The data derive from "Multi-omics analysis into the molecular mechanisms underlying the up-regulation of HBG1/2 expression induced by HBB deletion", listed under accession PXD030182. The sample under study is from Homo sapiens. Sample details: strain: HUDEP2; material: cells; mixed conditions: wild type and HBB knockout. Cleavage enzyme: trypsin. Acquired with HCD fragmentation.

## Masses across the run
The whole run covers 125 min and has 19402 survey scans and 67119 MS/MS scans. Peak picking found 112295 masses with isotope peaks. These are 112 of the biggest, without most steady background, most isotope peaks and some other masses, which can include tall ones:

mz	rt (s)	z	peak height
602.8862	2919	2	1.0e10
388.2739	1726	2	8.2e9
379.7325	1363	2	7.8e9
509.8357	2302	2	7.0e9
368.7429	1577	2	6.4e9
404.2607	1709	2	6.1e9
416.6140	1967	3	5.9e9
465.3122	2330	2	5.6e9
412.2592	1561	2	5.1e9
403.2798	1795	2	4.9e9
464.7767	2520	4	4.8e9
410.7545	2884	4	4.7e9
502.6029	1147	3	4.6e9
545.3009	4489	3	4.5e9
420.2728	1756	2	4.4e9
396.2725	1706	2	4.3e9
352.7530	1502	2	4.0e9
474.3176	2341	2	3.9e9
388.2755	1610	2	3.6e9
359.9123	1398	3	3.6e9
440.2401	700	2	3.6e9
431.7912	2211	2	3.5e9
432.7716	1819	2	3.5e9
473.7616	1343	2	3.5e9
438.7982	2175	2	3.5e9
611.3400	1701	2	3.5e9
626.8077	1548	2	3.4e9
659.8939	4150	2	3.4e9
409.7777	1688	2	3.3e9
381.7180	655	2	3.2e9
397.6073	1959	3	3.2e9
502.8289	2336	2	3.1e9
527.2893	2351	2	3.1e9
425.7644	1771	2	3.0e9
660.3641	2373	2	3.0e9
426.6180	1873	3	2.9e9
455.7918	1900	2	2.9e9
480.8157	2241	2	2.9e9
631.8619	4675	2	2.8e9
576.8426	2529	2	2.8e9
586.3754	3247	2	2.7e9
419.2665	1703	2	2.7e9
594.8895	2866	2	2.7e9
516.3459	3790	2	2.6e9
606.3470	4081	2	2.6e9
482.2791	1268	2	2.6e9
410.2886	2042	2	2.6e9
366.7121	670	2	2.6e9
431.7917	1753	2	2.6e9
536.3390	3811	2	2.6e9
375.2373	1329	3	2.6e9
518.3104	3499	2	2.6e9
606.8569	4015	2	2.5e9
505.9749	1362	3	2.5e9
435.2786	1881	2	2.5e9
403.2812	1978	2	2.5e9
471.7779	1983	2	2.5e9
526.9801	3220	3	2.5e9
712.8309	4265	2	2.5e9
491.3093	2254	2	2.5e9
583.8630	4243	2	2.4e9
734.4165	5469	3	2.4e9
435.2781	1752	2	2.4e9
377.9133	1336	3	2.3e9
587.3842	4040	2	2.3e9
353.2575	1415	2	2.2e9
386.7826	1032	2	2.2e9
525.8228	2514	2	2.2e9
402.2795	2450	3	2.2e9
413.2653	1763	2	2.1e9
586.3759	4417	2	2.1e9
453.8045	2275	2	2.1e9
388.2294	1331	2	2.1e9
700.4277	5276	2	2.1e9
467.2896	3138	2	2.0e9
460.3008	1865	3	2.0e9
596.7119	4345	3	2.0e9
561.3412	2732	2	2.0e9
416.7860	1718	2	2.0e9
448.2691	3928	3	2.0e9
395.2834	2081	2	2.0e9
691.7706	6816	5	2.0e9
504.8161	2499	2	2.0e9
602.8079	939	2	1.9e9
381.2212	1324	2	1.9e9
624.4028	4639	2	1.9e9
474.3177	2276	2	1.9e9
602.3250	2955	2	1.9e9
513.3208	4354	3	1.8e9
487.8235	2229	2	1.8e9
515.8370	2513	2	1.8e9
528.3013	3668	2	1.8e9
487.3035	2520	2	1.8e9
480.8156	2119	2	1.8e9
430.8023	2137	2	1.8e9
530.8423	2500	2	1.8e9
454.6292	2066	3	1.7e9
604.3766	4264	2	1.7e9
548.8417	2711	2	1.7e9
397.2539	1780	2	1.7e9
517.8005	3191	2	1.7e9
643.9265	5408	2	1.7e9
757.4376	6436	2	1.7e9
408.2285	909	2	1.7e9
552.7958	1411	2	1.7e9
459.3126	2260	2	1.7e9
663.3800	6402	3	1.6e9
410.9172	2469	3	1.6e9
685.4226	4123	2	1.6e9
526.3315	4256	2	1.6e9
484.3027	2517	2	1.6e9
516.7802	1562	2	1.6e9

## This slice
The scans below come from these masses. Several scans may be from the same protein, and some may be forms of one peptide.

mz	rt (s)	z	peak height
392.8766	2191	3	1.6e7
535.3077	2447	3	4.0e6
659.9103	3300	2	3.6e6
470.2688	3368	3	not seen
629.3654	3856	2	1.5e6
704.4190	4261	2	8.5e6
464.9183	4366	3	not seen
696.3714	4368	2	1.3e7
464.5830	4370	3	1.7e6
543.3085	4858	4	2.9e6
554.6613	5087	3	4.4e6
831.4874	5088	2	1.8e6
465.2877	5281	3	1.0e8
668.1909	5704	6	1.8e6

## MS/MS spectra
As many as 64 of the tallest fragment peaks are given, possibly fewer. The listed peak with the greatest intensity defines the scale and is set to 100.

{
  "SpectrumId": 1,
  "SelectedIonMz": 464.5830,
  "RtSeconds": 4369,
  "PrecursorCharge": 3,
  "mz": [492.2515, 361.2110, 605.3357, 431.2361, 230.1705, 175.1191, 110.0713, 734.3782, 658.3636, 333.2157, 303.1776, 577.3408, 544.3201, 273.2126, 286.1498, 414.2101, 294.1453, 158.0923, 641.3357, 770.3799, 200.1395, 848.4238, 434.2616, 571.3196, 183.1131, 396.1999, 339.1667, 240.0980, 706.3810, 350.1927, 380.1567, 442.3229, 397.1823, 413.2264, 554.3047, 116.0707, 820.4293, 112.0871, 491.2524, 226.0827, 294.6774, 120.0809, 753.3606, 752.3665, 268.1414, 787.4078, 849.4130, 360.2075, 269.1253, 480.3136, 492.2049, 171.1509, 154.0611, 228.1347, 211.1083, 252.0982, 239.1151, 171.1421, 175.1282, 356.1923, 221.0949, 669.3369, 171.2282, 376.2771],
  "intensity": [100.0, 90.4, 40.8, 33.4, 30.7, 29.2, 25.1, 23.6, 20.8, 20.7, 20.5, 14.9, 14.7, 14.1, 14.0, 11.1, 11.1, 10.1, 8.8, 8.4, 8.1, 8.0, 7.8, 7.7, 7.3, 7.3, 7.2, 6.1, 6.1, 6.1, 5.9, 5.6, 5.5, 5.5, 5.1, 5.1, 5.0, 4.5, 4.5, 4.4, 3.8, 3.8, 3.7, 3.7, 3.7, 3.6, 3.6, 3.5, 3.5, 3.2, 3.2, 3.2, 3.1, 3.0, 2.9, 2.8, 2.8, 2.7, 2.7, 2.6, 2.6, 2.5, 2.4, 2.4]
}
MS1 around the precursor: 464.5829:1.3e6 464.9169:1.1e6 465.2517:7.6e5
Possible identities:
1. (+229.16)-MMLENLQQR	0.99
Assigned peaks: 112.0871 = imm. R-NH3, 158.0923 = y1-NH3, 175.1191 = y1, 200.1395 = internal-NL-CO, 228.1347 = internal-NL, 230.1705 = cleaved tag, 286.1498 = y2-NH3, 303.1776 = y2, 333.2157 = a1, 356.1923 = internal-NLQ, 361.2110 = b1, 413.2264 = y3-H2O, 414.2101 = y3-NH3, 431.2361 = y3, 492.2515 = b2, 544.3201 = y4, 577.3408 = a3, 605.3357 = b3, 641.3357 = y5-NH3, 658.3636 = y5, 706.3810 = a4, 734.3782 = b4, 770.3799 = y6-NH3, 787.4078 = y6, 820.4293 = a5, 848.4238 = b5

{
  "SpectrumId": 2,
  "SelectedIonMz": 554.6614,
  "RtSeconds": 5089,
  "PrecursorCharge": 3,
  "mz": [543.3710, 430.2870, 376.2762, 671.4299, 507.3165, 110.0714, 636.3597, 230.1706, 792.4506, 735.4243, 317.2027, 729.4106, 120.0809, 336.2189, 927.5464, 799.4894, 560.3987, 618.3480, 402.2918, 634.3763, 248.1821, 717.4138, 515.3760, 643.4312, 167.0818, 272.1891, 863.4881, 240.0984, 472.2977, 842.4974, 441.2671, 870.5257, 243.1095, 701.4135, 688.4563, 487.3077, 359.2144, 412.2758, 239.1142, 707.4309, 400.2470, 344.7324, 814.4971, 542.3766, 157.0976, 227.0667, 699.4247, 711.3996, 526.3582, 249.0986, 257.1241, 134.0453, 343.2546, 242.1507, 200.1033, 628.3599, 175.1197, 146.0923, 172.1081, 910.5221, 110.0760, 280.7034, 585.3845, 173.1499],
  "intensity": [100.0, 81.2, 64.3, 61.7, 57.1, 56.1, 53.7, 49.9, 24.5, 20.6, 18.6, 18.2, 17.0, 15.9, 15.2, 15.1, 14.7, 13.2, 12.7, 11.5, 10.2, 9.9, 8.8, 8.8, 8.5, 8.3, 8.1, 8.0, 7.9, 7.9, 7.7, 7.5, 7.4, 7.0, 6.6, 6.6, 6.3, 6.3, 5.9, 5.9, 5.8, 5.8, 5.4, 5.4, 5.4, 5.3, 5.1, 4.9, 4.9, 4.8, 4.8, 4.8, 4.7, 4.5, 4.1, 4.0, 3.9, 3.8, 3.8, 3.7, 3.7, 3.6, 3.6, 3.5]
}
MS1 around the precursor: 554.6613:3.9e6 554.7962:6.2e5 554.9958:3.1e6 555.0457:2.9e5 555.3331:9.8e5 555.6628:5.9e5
Possible identities:
1. (+229.16)-SILQQAGVEMK(+229.16)	0.99
Assigned peaks: 157.0976 = internal-GV, 172.1081 = internal-QA-CO, 200.1033 = internal-QA, 230.1706 = cleaved tag, 242.1507 = internal-LQ, 257.1241 = internal-QQ, 317.2027 = b1, 359.2144 = y4-H2O++, 376.2762 = y1, 402.2918 = a2, 412.2758 = b2-H2O, 430.2870 = b2, 507.3165 = y2, 515.3760 = a3, 543.3710 = b3, 618.3480 = y3-H2O, 636.3597 = y3, 643.4312 = a4, 671.4299 = b4, 717.4138 = y4-H2O, 735.4243 = y4, 792.4506 = y5, 799.4894 = b5, 863.4881 = y6, 870.5257 = b6, 910.5221 = b7-NH3, 927.5464 = b7

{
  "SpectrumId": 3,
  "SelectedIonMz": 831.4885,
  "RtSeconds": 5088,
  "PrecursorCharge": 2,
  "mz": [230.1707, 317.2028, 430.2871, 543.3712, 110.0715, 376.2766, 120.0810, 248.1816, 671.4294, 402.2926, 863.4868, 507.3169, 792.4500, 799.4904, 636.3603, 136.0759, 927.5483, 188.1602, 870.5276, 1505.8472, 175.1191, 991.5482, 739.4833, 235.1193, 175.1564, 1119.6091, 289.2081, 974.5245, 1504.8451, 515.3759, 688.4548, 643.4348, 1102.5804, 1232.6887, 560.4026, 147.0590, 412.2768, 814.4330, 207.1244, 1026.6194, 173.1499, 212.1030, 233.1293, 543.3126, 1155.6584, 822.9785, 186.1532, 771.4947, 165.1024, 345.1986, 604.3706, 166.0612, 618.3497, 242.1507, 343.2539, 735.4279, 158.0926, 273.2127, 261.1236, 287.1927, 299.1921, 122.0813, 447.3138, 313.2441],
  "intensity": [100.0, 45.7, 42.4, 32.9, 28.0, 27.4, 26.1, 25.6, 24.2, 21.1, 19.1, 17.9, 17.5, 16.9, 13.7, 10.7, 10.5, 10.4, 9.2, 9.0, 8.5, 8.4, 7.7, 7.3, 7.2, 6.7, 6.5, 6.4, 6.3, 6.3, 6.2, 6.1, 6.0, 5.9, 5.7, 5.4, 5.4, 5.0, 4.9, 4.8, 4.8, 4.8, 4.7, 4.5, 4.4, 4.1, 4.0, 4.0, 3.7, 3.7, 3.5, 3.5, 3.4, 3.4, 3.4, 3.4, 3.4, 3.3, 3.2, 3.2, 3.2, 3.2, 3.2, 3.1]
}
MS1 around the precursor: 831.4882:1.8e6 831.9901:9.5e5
The same neutral mass as scan 2, in a different charge state and at about the same time. Shared peaks include scan 2's b6, b7, y1, y2, y3, y4, y5 and y6.
Possible identities:
1. (+229.16)-SILQQAGVEMK(+229.16)	0.99
Assigned peaks: 230.1707 = cleaved tag, 242.1507 = internal-LQ, 289.2081 = a1, 317.2028 = b1, 376.2766 = y1, 402.2926 = a2, 412.2768 = b2-H2O, 430.2871 = b2, 507.3169 = y2, 515.3759 = a3, 543.3712 = b3, 618.3497 = y3-H2O, 636.3603 = y3, 643.4348 = a4, 671.4294 = b4, 735.4279 = y4, 771.4947 = a5, 792.4500 = y5, 799.4904 = b5, 822.9785 = prec-NH3++, 863.4868 = y6, 870.5276 = b6, 927.5483 = b7, 974.5245 = y7-NH3, 991.5482 = y7, 1026.6194 = b8, 1102.5804 = y8-NH3, 1119.6091 = y8, 1155.6584 = b9, 1232.6887 = y9

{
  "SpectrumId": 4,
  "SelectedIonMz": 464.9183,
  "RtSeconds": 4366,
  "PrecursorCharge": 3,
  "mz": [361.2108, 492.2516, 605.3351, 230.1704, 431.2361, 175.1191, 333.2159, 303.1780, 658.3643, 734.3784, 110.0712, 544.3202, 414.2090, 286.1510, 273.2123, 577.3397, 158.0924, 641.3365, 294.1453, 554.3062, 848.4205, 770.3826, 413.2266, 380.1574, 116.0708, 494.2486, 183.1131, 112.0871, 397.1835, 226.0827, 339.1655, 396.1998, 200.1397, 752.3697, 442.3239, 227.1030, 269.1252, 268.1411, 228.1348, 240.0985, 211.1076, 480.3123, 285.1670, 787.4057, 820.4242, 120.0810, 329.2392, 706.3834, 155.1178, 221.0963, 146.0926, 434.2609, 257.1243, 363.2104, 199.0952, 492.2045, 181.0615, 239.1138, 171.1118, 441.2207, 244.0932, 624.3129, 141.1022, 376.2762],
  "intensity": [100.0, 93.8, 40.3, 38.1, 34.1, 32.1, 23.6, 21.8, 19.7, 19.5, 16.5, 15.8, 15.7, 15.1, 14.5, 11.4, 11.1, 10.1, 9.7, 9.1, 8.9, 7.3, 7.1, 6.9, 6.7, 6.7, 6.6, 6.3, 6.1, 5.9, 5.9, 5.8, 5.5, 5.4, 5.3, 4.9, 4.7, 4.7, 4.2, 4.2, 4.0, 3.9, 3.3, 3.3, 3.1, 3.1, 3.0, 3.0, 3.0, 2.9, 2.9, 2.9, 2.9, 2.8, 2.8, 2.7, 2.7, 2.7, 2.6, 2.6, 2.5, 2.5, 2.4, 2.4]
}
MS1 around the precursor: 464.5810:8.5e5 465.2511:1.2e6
Possible identities:
1. (+229.16)-MMLENLQQR picked at isotope +1	0.99
Assigned peaks: 112.0871 = imm. R-NH3, 158.0924 = y1-NH3, 175.1191 = y1, 200.1397 = internal-NL-CO, 226.0827 = internal-EN-H2O, 228.1348 = internal-NL, 230.1704 = cleaved tag, 244.0932 = internal-EN, 257.1243 = internal-QQ, 285.1670 = y2-H2O, 286.1510 = y2-NH3, 303.1780 = y2, 333.2159 = a1, 361.2108 = b1, 413.2266 = y3-H2O, 414.2090 = y3-NH3, 431.2361 = y3, 492.2516 = b2, 544.3202 = y4, 577.3397 = a3, 605.3351 = b3, 641.3365 = y5-NH3, 658.3643 = y5, 706.3834 = a4, 734.3784 = b4, 770.3826 = y6-NH3, 787.4057 = y6, 820.4242 = a5, 848.4205 = b5

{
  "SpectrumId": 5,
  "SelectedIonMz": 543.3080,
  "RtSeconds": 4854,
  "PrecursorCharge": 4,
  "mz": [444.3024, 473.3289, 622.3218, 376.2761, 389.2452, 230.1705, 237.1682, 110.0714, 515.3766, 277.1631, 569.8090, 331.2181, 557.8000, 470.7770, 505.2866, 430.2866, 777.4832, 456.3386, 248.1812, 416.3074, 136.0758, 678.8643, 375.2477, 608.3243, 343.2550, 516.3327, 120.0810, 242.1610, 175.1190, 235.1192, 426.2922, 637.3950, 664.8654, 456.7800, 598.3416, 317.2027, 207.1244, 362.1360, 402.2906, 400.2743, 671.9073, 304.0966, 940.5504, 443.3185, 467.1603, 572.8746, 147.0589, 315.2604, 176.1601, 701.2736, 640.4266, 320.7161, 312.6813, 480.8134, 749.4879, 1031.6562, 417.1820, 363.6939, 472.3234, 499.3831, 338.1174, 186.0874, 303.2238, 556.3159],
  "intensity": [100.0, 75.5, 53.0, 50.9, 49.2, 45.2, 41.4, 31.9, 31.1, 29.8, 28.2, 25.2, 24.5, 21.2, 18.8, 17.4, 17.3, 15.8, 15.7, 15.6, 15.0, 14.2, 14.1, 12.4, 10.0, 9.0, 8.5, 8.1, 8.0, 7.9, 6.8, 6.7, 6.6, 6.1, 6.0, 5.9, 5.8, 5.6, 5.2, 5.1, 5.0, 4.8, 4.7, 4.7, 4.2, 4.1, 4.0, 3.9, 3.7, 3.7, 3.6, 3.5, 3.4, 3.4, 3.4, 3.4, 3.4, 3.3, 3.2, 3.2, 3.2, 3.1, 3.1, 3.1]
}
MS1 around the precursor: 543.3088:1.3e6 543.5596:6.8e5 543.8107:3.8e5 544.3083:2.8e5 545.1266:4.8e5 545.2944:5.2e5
Possible identities:
1. [+229.1629]-TLVPHYC[+71.0371]ELVGANPK[+229.1629]	0.90
Assigned peaks: 110.0714 = imm. H, 136.0758 = imm. Y, 186.0874 = internal-AN, 207.1244 = internal-PH-CO, 230.1705 = cleaved tag, 235.1192 = internal-PH, 237.1682 = y2++, 303.2238 = a1, 304.0966 = internal-C[+71.0371]E, 331.2181 = b1, 338.1174 = internal-YC[+71.0371], 376.2761 = y1, 389.2452 = b5++, 416.3074 = a2, 417.1820 = internal-C[+71.0371]EL, 426.2922 = b2-H2O, 444.3024 = b2, 467.1603 = internal-YC[+71.0371]E, 470.7770 = b6++, 473.3289 = y2, 515.3766 = a3, 557.8000 = b7++, 622.3218 = b8++, 640.4266 = b4, 678.8643 = b9++, 701.2736 = internal-PHYC[+71.0371]E, 749.4879 = a5, 777.4832 = b5, 940.5504 = b6

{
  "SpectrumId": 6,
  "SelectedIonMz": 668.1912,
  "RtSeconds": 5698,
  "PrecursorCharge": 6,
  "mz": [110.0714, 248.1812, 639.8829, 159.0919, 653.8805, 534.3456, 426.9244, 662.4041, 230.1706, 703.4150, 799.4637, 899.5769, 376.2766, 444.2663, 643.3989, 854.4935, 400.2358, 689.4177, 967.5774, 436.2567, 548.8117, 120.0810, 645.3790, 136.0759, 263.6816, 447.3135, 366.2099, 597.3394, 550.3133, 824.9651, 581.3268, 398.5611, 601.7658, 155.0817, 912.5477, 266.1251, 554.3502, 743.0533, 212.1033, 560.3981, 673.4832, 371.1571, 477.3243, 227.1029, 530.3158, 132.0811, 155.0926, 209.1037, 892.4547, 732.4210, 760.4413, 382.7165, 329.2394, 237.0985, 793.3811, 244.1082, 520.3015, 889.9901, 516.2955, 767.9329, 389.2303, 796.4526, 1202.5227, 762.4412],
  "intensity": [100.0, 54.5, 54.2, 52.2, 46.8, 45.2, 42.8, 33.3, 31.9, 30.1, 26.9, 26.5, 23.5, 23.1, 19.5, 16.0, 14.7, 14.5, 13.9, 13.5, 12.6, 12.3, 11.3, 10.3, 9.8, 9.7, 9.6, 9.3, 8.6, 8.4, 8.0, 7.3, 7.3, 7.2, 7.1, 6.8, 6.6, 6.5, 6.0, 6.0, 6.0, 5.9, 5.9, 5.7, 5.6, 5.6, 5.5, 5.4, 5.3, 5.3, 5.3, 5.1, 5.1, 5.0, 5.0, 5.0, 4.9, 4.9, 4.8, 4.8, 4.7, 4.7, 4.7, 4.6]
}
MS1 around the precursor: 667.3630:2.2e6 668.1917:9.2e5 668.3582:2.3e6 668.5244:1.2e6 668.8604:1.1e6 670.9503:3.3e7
Possible identities: none found

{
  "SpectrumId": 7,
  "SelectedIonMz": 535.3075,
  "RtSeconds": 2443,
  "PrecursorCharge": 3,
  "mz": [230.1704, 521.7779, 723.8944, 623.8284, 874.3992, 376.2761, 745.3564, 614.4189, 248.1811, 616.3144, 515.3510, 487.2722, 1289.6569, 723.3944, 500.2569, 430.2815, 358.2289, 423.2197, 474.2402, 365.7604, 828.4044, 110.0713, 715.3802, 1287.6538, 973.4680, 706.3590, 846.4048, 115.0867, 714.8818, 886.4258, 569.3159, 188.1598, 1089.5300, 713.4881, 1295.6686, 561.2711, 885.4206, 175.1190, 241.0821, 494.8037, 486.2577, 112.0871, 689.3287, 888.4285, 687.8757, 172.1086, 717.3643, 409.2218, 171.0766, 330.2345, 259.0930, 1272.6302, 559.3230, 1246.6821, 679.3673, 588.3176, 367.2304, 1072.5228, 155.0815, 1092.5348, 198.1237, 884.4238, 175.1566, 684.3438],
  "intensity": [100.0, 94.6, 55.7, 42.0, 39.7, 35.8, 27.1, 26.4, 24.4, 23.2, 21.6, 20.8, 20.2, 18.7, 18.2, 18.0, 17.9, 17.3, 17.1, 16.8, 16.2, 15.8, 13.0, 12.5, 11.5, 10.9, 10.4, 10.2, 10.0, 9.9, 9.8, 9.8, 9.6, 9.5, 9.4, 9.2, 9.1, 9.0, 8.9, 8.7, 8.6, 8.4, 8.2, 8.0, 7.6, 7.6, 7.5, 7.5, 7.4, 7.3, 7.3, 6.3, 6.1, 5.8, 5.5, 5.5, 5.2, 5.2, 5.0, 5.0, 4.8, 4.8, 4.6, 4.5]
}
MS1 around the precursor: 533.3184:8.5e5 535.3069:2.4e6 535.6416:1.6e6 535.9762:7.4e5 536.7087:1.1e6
Possible identities:
1. (+229.16)-QEEEEVVRK(+229.16)	0.99
Assigned peaks: 112.0871 = imm. R-NH3, 230.1704 = cleaved tag, 330.2345 = a1, 358.2289 = b1, 365.7604 = y4++, 376.2761 = y1, 430.2815 = y5++, 487.2722 = b2, 494.8037 = y6++, 515.3510 = y2-NH3, 559.3230 = y7++, 588.3176 = a3, 614.4189 = y3-NH3, 616.3144 = b3, 713.4881 = y4-NH3, 717.3643 = a4, 745.3564 = b4, 846.4048 = a5, 874.3992 = b5, 973.4680 = b6, 1246.6821 = y8

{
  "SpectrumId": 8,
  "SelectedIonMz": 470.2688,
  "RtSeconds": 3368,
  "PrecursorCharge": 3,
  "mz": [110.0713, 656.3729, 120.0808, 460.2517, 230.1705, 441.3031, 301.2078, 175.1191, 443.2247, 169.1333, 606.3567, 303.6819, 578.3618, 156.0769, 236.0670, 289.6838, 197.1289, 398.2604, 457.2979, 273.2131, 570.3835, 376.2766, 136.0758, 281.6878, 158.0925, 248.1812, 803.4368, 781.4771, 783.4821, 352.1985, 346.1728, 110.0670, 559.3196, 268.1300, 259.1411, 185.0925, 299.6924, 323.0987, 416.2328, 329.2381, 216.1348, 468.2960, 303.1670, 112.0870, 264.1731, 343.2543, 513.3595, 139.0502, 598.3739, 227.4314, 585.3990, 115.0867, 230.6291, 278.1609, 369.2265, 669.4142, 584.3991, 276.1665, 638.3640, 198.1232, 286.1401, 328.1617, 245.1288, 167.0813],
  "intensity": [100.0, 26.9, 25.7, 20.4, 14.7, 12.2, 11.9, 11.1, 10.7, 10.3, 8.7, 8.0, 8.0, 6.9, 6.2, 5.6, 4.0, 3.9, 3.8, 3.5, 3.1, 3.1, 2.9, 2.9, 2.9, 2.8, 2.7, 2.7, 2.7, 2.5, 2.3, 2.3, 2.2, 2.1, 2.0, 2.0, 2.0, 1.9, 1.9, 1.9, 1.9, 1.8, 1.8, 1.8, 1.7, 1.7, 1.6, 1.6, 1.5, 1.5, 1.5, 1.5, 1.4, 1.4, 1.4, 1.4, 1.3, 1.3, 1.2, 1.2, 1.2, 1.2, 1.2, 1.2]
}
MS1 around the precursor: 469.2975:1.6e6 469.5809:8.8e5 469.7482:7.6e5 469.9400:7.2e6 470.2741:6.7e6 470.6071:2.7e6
Possible identities:
1. (+229.16)-APAHFPVPSTR	0.99
Assigned peaks: 110.0713 = imm. H, 112.0870 = imm. R-NH3, 120.0808 = imm. F, 158.0925 = y1-NH3, 167.0813 = internal-PS-H2O, 169.1333 = internal-PV-CO, 175.1191 = y1, 185.0925 = internal-PS, 197.1289 = internal-PV, 230.1705 = cleaved tag, 230.6291 = y4++, 245.1288 = internal-FP, 259.1411 = y2-NH3, 268.1300 = internal-PST-H2O, 273.2131 = a1, 276.1665 = y2, 286.1401 = internal-PST, 301.2078 = b1, 303.6819 = b4++, 346.1728 = y3-NH3, 398.2604 = b2, 441.3031 = a3, 443.2247 = y4-NH3, 460.2517 = y4, 559.3196 = y5, 578.3618 = a4, 606.3567 = b4, 638.3640 = y6-H2O, 656.3729 = y6, 803.4368 = y7

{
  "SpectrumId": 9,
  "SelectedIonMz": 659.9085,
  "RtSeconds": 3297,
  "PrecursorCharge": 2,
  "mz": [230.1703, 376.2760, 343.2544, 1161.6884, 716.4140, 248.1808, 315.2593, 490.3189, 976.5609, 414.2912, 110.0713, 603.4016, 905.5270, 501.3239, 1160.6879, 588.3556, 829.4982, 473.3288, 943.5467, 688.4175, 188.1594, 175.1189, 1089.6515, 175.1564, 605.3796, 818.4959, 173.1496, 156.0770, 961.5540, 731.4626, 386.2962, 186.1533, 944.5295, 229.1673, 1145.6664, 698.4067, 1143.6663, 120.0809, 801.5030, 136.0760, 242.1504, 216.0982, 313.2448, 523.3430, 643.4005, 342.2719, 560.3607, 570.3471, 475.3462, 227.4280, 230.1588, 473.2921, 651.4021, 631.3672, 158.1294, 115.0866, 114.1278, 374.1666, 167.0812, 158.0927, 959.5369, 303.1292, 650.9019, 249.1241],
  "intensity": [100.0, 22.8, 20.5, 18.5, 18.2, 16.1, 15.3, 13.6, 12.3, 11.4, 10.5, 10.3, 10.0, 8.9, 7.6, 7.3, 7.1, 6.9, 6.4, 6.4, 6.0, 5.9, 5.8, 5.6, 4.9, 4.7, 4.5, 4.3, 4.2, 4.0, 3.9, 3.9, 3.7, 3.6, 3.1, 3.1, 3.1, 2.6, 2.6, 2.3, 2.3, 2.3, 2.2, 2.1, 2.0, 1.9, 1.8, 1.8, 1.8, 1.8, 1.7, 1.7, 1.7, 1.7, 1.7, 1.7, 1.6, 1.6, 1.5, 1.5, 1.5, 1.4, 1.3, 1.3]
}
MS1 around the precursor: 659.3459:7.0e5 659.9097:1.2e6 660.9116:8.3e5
Possible identities:
1. (+229.16)-LASSQINK(+229.16)	0.99
Assigned peaks: 216.0982 = internal-SQ, 230.1703 = cleaved tag, 242.1504 = internal-QI, 303.1292 = internal-SSQ, 315.2593 = a1, 343.2544 = b1, 374.1666 = internal-ASSQ, 376.2760 = y1, 386.2962 = a2, 414.2912 = b2, 473.2921 = y2-NH3, 473.3288 = a3, 490.3189 = y2, 501.3239 = b3, 560.3607 = a4, 570.3471 = b4-H2O, 588.3556 = b4, 603.4016 = y3, 650.9019 = prec-H2O++, 651.4021 = prec-H2O++ M+1, 688.4175 = a5, 698.4067 = b5-H2O, 716.4140 = b5, 731.4626 = y4, 801.5030 = a6, 818.4959 = y5, 829.4982 = b6, 905.5270 = y6, 943.5467 = b7, 959.5369 = y7-NH3, 976.5609 = y7

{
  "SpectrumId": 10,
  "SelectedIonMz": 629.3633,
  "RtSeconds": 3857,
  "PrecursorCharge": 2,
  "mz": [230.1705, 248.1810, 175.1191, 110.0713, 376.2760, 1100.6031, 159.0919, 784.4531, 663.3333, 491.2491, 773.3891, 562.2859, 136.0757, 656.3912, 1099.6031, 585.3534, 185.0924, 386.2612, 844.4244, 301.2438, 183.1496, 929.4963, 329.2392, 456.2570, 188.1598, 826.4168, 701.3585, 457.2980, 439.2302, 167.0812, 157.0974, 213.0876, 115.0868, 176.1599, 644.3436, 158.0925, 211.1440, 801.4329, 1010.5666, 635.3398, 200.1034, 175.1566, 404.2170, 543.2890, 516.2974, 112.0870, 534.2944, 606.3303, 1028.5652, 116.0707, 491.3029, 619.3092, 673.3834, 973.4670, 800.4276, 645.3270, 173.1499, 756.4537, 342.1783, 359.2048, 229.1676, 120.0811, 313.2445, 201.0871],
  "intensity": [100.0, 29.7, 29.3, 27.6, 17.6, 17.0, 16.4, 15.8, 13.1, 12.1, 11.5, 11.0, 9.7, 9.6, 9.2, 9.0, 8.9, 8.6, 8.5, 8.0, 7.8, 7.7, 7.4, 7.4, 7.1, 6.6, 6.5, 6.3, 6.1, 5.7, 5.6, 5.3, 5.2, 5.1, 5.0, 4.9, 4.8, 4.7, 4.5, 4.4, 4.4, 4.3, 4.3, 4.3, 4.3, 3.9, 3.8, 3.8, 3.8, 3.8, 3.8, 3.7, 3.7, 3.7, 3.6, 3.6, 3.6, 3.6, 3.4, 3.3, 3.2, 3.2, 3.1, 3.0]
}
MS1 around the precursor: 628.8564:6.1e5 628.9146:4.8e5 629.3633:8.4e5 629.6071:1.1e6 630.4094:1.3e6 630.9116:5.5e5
Possible identities:
1. (+229.16)-VQQAQWLR	0.90
Assigned peaks: 112.0870 = imm. R-NH3, 158.0925 = y1-NH3, 159.0919 = imm. W, 175.1191 = y1, 230.1705 = cleaved tag, 301.2438 = a1, 329.2392 = b1, 457.2980 = b2, 585.3534 = b3, 656.3912 = b4, 673.3834 = y5, 756.4537 = a5, 784.4531 = b5, 801.4329 = y6, 929.4963 = y7

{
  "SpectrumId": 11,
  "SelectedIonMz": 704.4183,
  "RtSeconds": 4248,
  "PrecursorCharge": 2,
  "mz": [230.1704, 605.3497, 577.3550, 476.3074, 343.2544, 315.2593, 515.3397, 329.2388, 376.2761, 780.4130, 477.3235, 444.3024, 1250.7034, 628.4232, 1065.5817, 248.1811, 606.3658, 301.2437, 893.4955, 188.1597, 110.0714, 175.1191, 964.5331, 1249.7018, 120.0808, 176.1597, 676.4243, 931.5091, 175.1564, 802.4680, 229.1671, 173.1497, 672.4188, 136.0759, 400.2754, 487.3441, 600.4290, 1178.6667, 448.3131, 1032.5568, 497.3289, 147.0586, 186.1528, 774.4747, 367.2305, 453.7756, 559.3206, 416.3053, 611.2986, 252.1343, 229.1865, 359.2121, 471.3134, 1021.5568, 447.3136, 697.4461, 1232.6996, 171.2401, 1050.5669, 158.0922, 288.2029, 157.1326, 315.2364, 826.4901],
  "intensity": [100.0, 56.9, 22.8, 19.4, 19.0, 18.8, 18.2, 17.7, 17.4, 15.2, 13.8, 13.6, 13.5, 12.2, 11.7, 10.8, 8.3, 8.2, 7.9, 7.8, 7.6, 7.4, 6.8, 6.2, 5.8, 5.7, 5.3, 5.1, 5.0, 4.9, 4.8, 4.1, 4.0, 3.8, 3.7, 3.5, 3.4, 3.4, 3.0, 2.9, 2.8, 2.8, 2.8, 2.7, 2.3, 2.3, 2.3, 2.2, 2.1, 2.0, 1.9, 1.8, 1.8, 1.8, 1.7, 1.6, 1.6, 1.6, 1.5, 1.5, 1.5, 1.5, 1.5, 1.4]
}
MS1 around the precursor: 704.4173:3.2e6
Possible identities:
1. [+229.1629]-ITALC[+71.0371]ETK[+229.1629]	0.90
Assigned peaks: 230.1704 = cleaved tag, 315.2593 = a1, 343.2544 = b1, 376.2761 = y1, 416.3053 = a2, 444.3024 = b2, 477.3235 = y2, 487.3441 = a3, 497.3289 = b3-H2O, 515.3397 = b3, 600.4290 = a4, 606.3658 = y3, 628.4232 = b4, 774.4747 = a5, 780.4130 = y4, 802.4680 = b5, 893.4955 = y5, 931.5091 = b6, 964.5331 = y6, 1032.5568 = b7, 1065.5817 = y7

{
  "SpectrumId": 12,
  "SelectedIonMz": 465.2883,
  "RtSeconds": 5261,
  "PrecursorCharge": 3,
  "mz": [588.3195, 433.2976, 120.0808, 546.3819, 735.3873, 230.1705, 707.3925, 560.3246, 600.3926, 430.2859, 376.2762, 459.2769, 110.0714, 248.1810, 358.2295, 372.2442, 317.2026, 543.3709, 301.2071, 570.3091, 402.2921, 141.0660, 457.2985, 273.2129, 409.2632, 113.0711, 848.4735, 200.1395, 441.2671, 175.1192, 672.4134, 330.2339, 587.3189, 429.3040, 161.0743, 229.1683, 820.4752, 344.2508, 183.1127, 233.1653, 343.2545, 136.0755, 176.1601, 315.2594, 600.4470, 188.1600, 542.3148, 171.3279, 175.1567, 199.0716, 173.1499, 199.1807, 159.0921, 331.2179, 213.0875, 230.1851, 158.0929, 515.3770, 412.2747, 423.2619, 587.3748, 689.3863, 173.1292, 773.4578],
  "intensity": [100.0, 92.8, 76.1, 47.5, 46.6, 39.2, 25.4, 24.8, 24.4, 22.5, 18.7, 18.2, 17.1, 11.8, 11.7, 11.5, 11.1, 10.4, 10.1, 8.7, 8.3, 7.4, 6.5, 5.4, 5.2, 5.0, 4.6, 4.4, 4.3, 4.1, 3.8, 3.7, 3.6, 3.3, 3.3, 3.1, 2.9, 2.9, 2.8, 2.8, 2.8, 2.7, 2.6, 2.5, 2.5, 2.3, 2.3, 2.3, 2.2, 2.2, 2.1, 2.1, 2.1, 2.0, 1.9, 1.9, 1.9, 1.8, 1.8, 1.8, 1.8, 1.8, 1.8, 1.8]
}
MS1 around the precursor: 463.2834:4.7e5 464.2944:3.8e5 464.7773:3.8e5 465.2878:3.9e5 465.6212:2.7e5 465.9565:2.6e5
Possible identities:
1. (+229.16)-AASEFILGK(+229.16)	0.99
Assigned peaks: 120.0808 = imm. F, 230.1705 = cleaved tag, 273.2129 = a1, 301.2071 = b1, 330.2339 = y4++, 344.2508 = a2, 372.2442 = b2, 376.2762 = y1, 433.2976 = y2, 441.2671 = b3-H2O, 459.2769 = b3, 546.3819 = y3, 560.3246 = a4, 570.3091 = b4-H2O, 588.3195 = b4, 707.3925 = a5, 735.3873 = b5, 820.4752 = a6, 848.4735 = b6

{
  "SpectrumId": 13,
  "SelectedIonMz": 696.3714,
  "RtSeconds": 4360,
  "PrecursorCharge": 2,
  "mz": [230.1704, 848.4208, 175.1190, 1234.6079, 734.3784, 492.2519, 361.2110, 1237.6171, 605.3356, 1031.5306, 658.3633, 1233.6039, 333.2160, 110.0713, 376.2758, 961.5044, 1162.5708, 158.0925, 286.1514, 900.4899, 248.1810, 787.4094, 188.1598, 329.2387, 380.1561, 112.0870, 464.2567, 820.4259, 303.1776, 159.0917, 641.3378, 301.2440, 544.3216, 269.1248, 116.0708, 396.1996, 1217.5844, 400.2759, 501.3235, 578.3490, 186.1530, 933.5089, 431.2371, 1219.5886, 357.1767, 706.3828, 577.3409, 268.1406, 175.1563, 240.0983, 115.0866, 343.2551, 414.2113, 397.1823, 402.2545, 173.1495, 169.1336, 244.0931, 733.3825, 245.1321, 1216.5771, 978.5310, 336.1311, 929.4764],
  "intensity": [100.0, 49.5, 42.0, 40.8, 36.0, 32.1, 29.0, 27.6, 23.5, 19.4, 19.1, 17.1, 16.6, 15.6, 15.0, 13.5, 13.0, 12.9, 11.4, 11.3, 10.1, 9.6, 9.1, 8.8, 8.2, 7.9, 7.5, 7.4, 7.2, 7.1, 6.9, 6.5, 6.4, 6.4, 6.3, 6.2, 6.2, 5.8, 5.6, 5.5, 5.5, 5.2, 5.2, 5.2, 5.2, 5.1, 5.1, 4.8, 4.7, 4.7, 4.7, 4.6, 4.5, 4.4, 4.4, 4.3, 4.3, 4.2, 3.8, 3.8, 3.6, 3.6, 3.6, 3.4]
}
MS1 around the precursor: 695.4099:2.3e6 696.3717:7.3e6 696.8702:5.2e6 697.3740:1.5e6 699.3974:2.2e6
The same neutral mass as scan 1, in a different charge state and at about the same time. The peaks in common include scan 1's b4, b5, y1, y2, y3, y4, y5 and y6.
Possible identities:
1. (+229.16)-MMLENLQQR	0.99
Assigned peaks: 112.0870 = imm. R-NH3, 158.0925 = y1-NH3, 175.1190 = y1, 230.1704 = cleaved tag, 244.0931 = internal-EN, 245.1321 = internal-ML, 286.1514 = y2-NH3, 303.1776 = y2, 333.2160 = a1, 357.1767 = internal-LEN, 361.2110 = b1, 414.2113 = y3-NH3, 431.2371 = y3, 464.2567 = a2, 492.2519 = b2, 544.3216 = y4, 577.3409 = a3, 605.3356 = b3, 641.3378 = y5-NH3, 658.3633 = y5, 706.3828 = a4, 734.3784 = b4, 787.4094 = y6, 820.4259 = a5, 848.4208 = b5, 900.4899 = y7, 933.5089 = a6, 961.5044 = b6, 1031.5306 = y8

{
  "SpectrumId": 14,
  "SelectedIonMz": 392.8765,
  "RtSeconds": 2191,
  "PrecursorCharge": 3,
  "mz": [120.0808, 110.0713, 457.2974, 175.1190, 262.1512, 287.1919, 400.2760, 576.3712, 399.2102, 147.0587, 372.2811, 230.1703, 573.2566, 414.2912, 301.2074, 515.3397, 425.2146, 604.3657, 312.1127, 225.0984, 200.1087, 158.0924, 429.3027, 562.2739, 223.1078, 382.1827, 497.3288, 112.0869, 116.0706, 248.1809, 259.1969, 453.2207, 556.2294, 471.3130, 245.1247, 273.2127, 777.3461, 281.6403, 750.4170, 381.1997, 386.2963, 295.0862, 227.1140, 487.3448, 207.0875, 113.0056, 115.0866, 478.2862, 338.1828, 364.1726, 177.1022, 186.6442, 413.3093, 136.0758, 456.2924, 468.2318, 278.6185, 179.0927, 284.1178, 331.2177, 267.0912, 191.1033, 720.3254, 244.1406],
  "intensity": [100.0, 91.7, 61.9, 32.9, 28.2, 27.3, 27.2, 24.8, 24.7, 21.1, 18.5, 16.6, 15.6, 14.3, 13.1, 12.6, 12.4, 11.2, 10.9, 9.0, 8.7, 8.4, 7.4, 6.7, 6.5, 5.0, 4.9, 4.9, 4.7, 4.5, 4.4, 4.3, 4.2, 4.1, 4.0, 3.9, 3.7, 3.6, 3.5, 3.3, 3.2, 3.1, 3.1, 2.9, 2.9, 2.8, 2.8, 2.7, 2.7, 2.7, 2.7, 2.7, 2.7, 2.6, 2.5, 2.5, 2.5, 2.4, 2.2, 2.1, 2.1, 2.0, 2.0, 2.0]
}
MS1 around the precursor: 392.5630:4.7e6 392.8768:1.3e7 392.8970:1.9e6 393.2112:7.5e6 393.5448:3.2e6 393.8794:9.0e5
Possible identities:
1. [+229.1629]-GLGFC[+71.0371]HSR	0.90
Assigned peaks: 110.0713 = imm. H, 112.0869 = imm. R-NH3, 120.0808 = imm. F, 158.0924 = y1-NH3, 175.1190 = y1, 191.1033 = y3-H2O++, 200.1087 = y3++, 207.0875 = internal-HS-H2O, 225.0984 = internal-HS, 230.1703 = cleaved tag, 244.1406 = y2-H2O, 245.1247 = y2-NH3, 259.1969 = a1, 262.1512 = y2, 278.6185 = y4-NH3++, 284.1178 = internal-C[+71.0371]H-CO, 287.1919 = b1, 312.1127 = internal-C[+71.0371]H, 372.2811 = a2, 381.1997 = y3-H2O, 382.1827 = y3-NH3, 399.2102 = y3, 400.2760 = b2, 429.3027 = a3, 457.2974 = b3, 556.2294 = y4-NH3, 573.2566 = y4, 576.3712 = a4, 604.3657 = b4, 720.3254 = y5, 777.3461 = y6

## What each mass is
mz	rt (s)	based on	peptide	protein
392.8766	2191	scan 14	[+229.1629]-GLGFC[+71.0371]HSR	CDK5
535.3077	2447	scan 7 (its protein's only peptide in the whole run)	(+229.16)-QEEEEVVRK(+229.16)	YTHDF1 (rests on one peptide)
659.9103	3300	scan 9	(+229.16)-LASSQINK(+229.16)	ATG2A
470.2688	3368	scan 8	(+229.16)-APAHFPVPSTR	ATG2A
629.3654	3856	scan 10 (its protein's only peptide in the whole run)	(+229.16)-VQQAQWLR	TROAP (rests on one peptide)
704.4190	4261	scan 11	[+229.1629]-ITALC[+71.0371]ETK[+229.1629]	ATG2A
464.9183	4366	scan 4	(+229.16)-MMLENLQQR picked at isotope +1	UPF2
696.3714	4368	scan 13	(+229.16)-MMLENLQQR	UPF2
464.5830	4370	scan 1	(+229.16)-MMLENLQQR	UPF2
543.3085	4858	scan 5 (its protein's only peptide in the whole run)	[+229.1629]-TLVPHYC[+71.0371]ELVGANPK[+229.1629]	SCYL1 (rests on one peptide)
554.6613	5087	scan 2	(+229.16)-SILQQAGVEMK(+229.16)	PARP9
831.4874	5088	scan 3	(+229.16)-SILQQAGVEMK(+229.16)	PARP9
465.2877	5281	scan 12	(+229.16)-AASEFILGK(+229.16)	PARP9
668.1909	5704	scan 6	unlabelled	-

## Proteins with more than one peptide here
- Scans 2, 3 and 12: 2 peptides of Protein mono-ADP-ribosyltransferase PARP9 (PARP9, Q8IXQ6). These scans cover residues 290-298 and 351-361 of its 854 residues.
- Scans 8, 9 and 11: 3 peptides of Autophagy-related protein 2 homolog A (ATG2A, Q2TAZ0). These scans cover residues 937-944, 1408-1418 and 1532-1539 of its 1938 residues.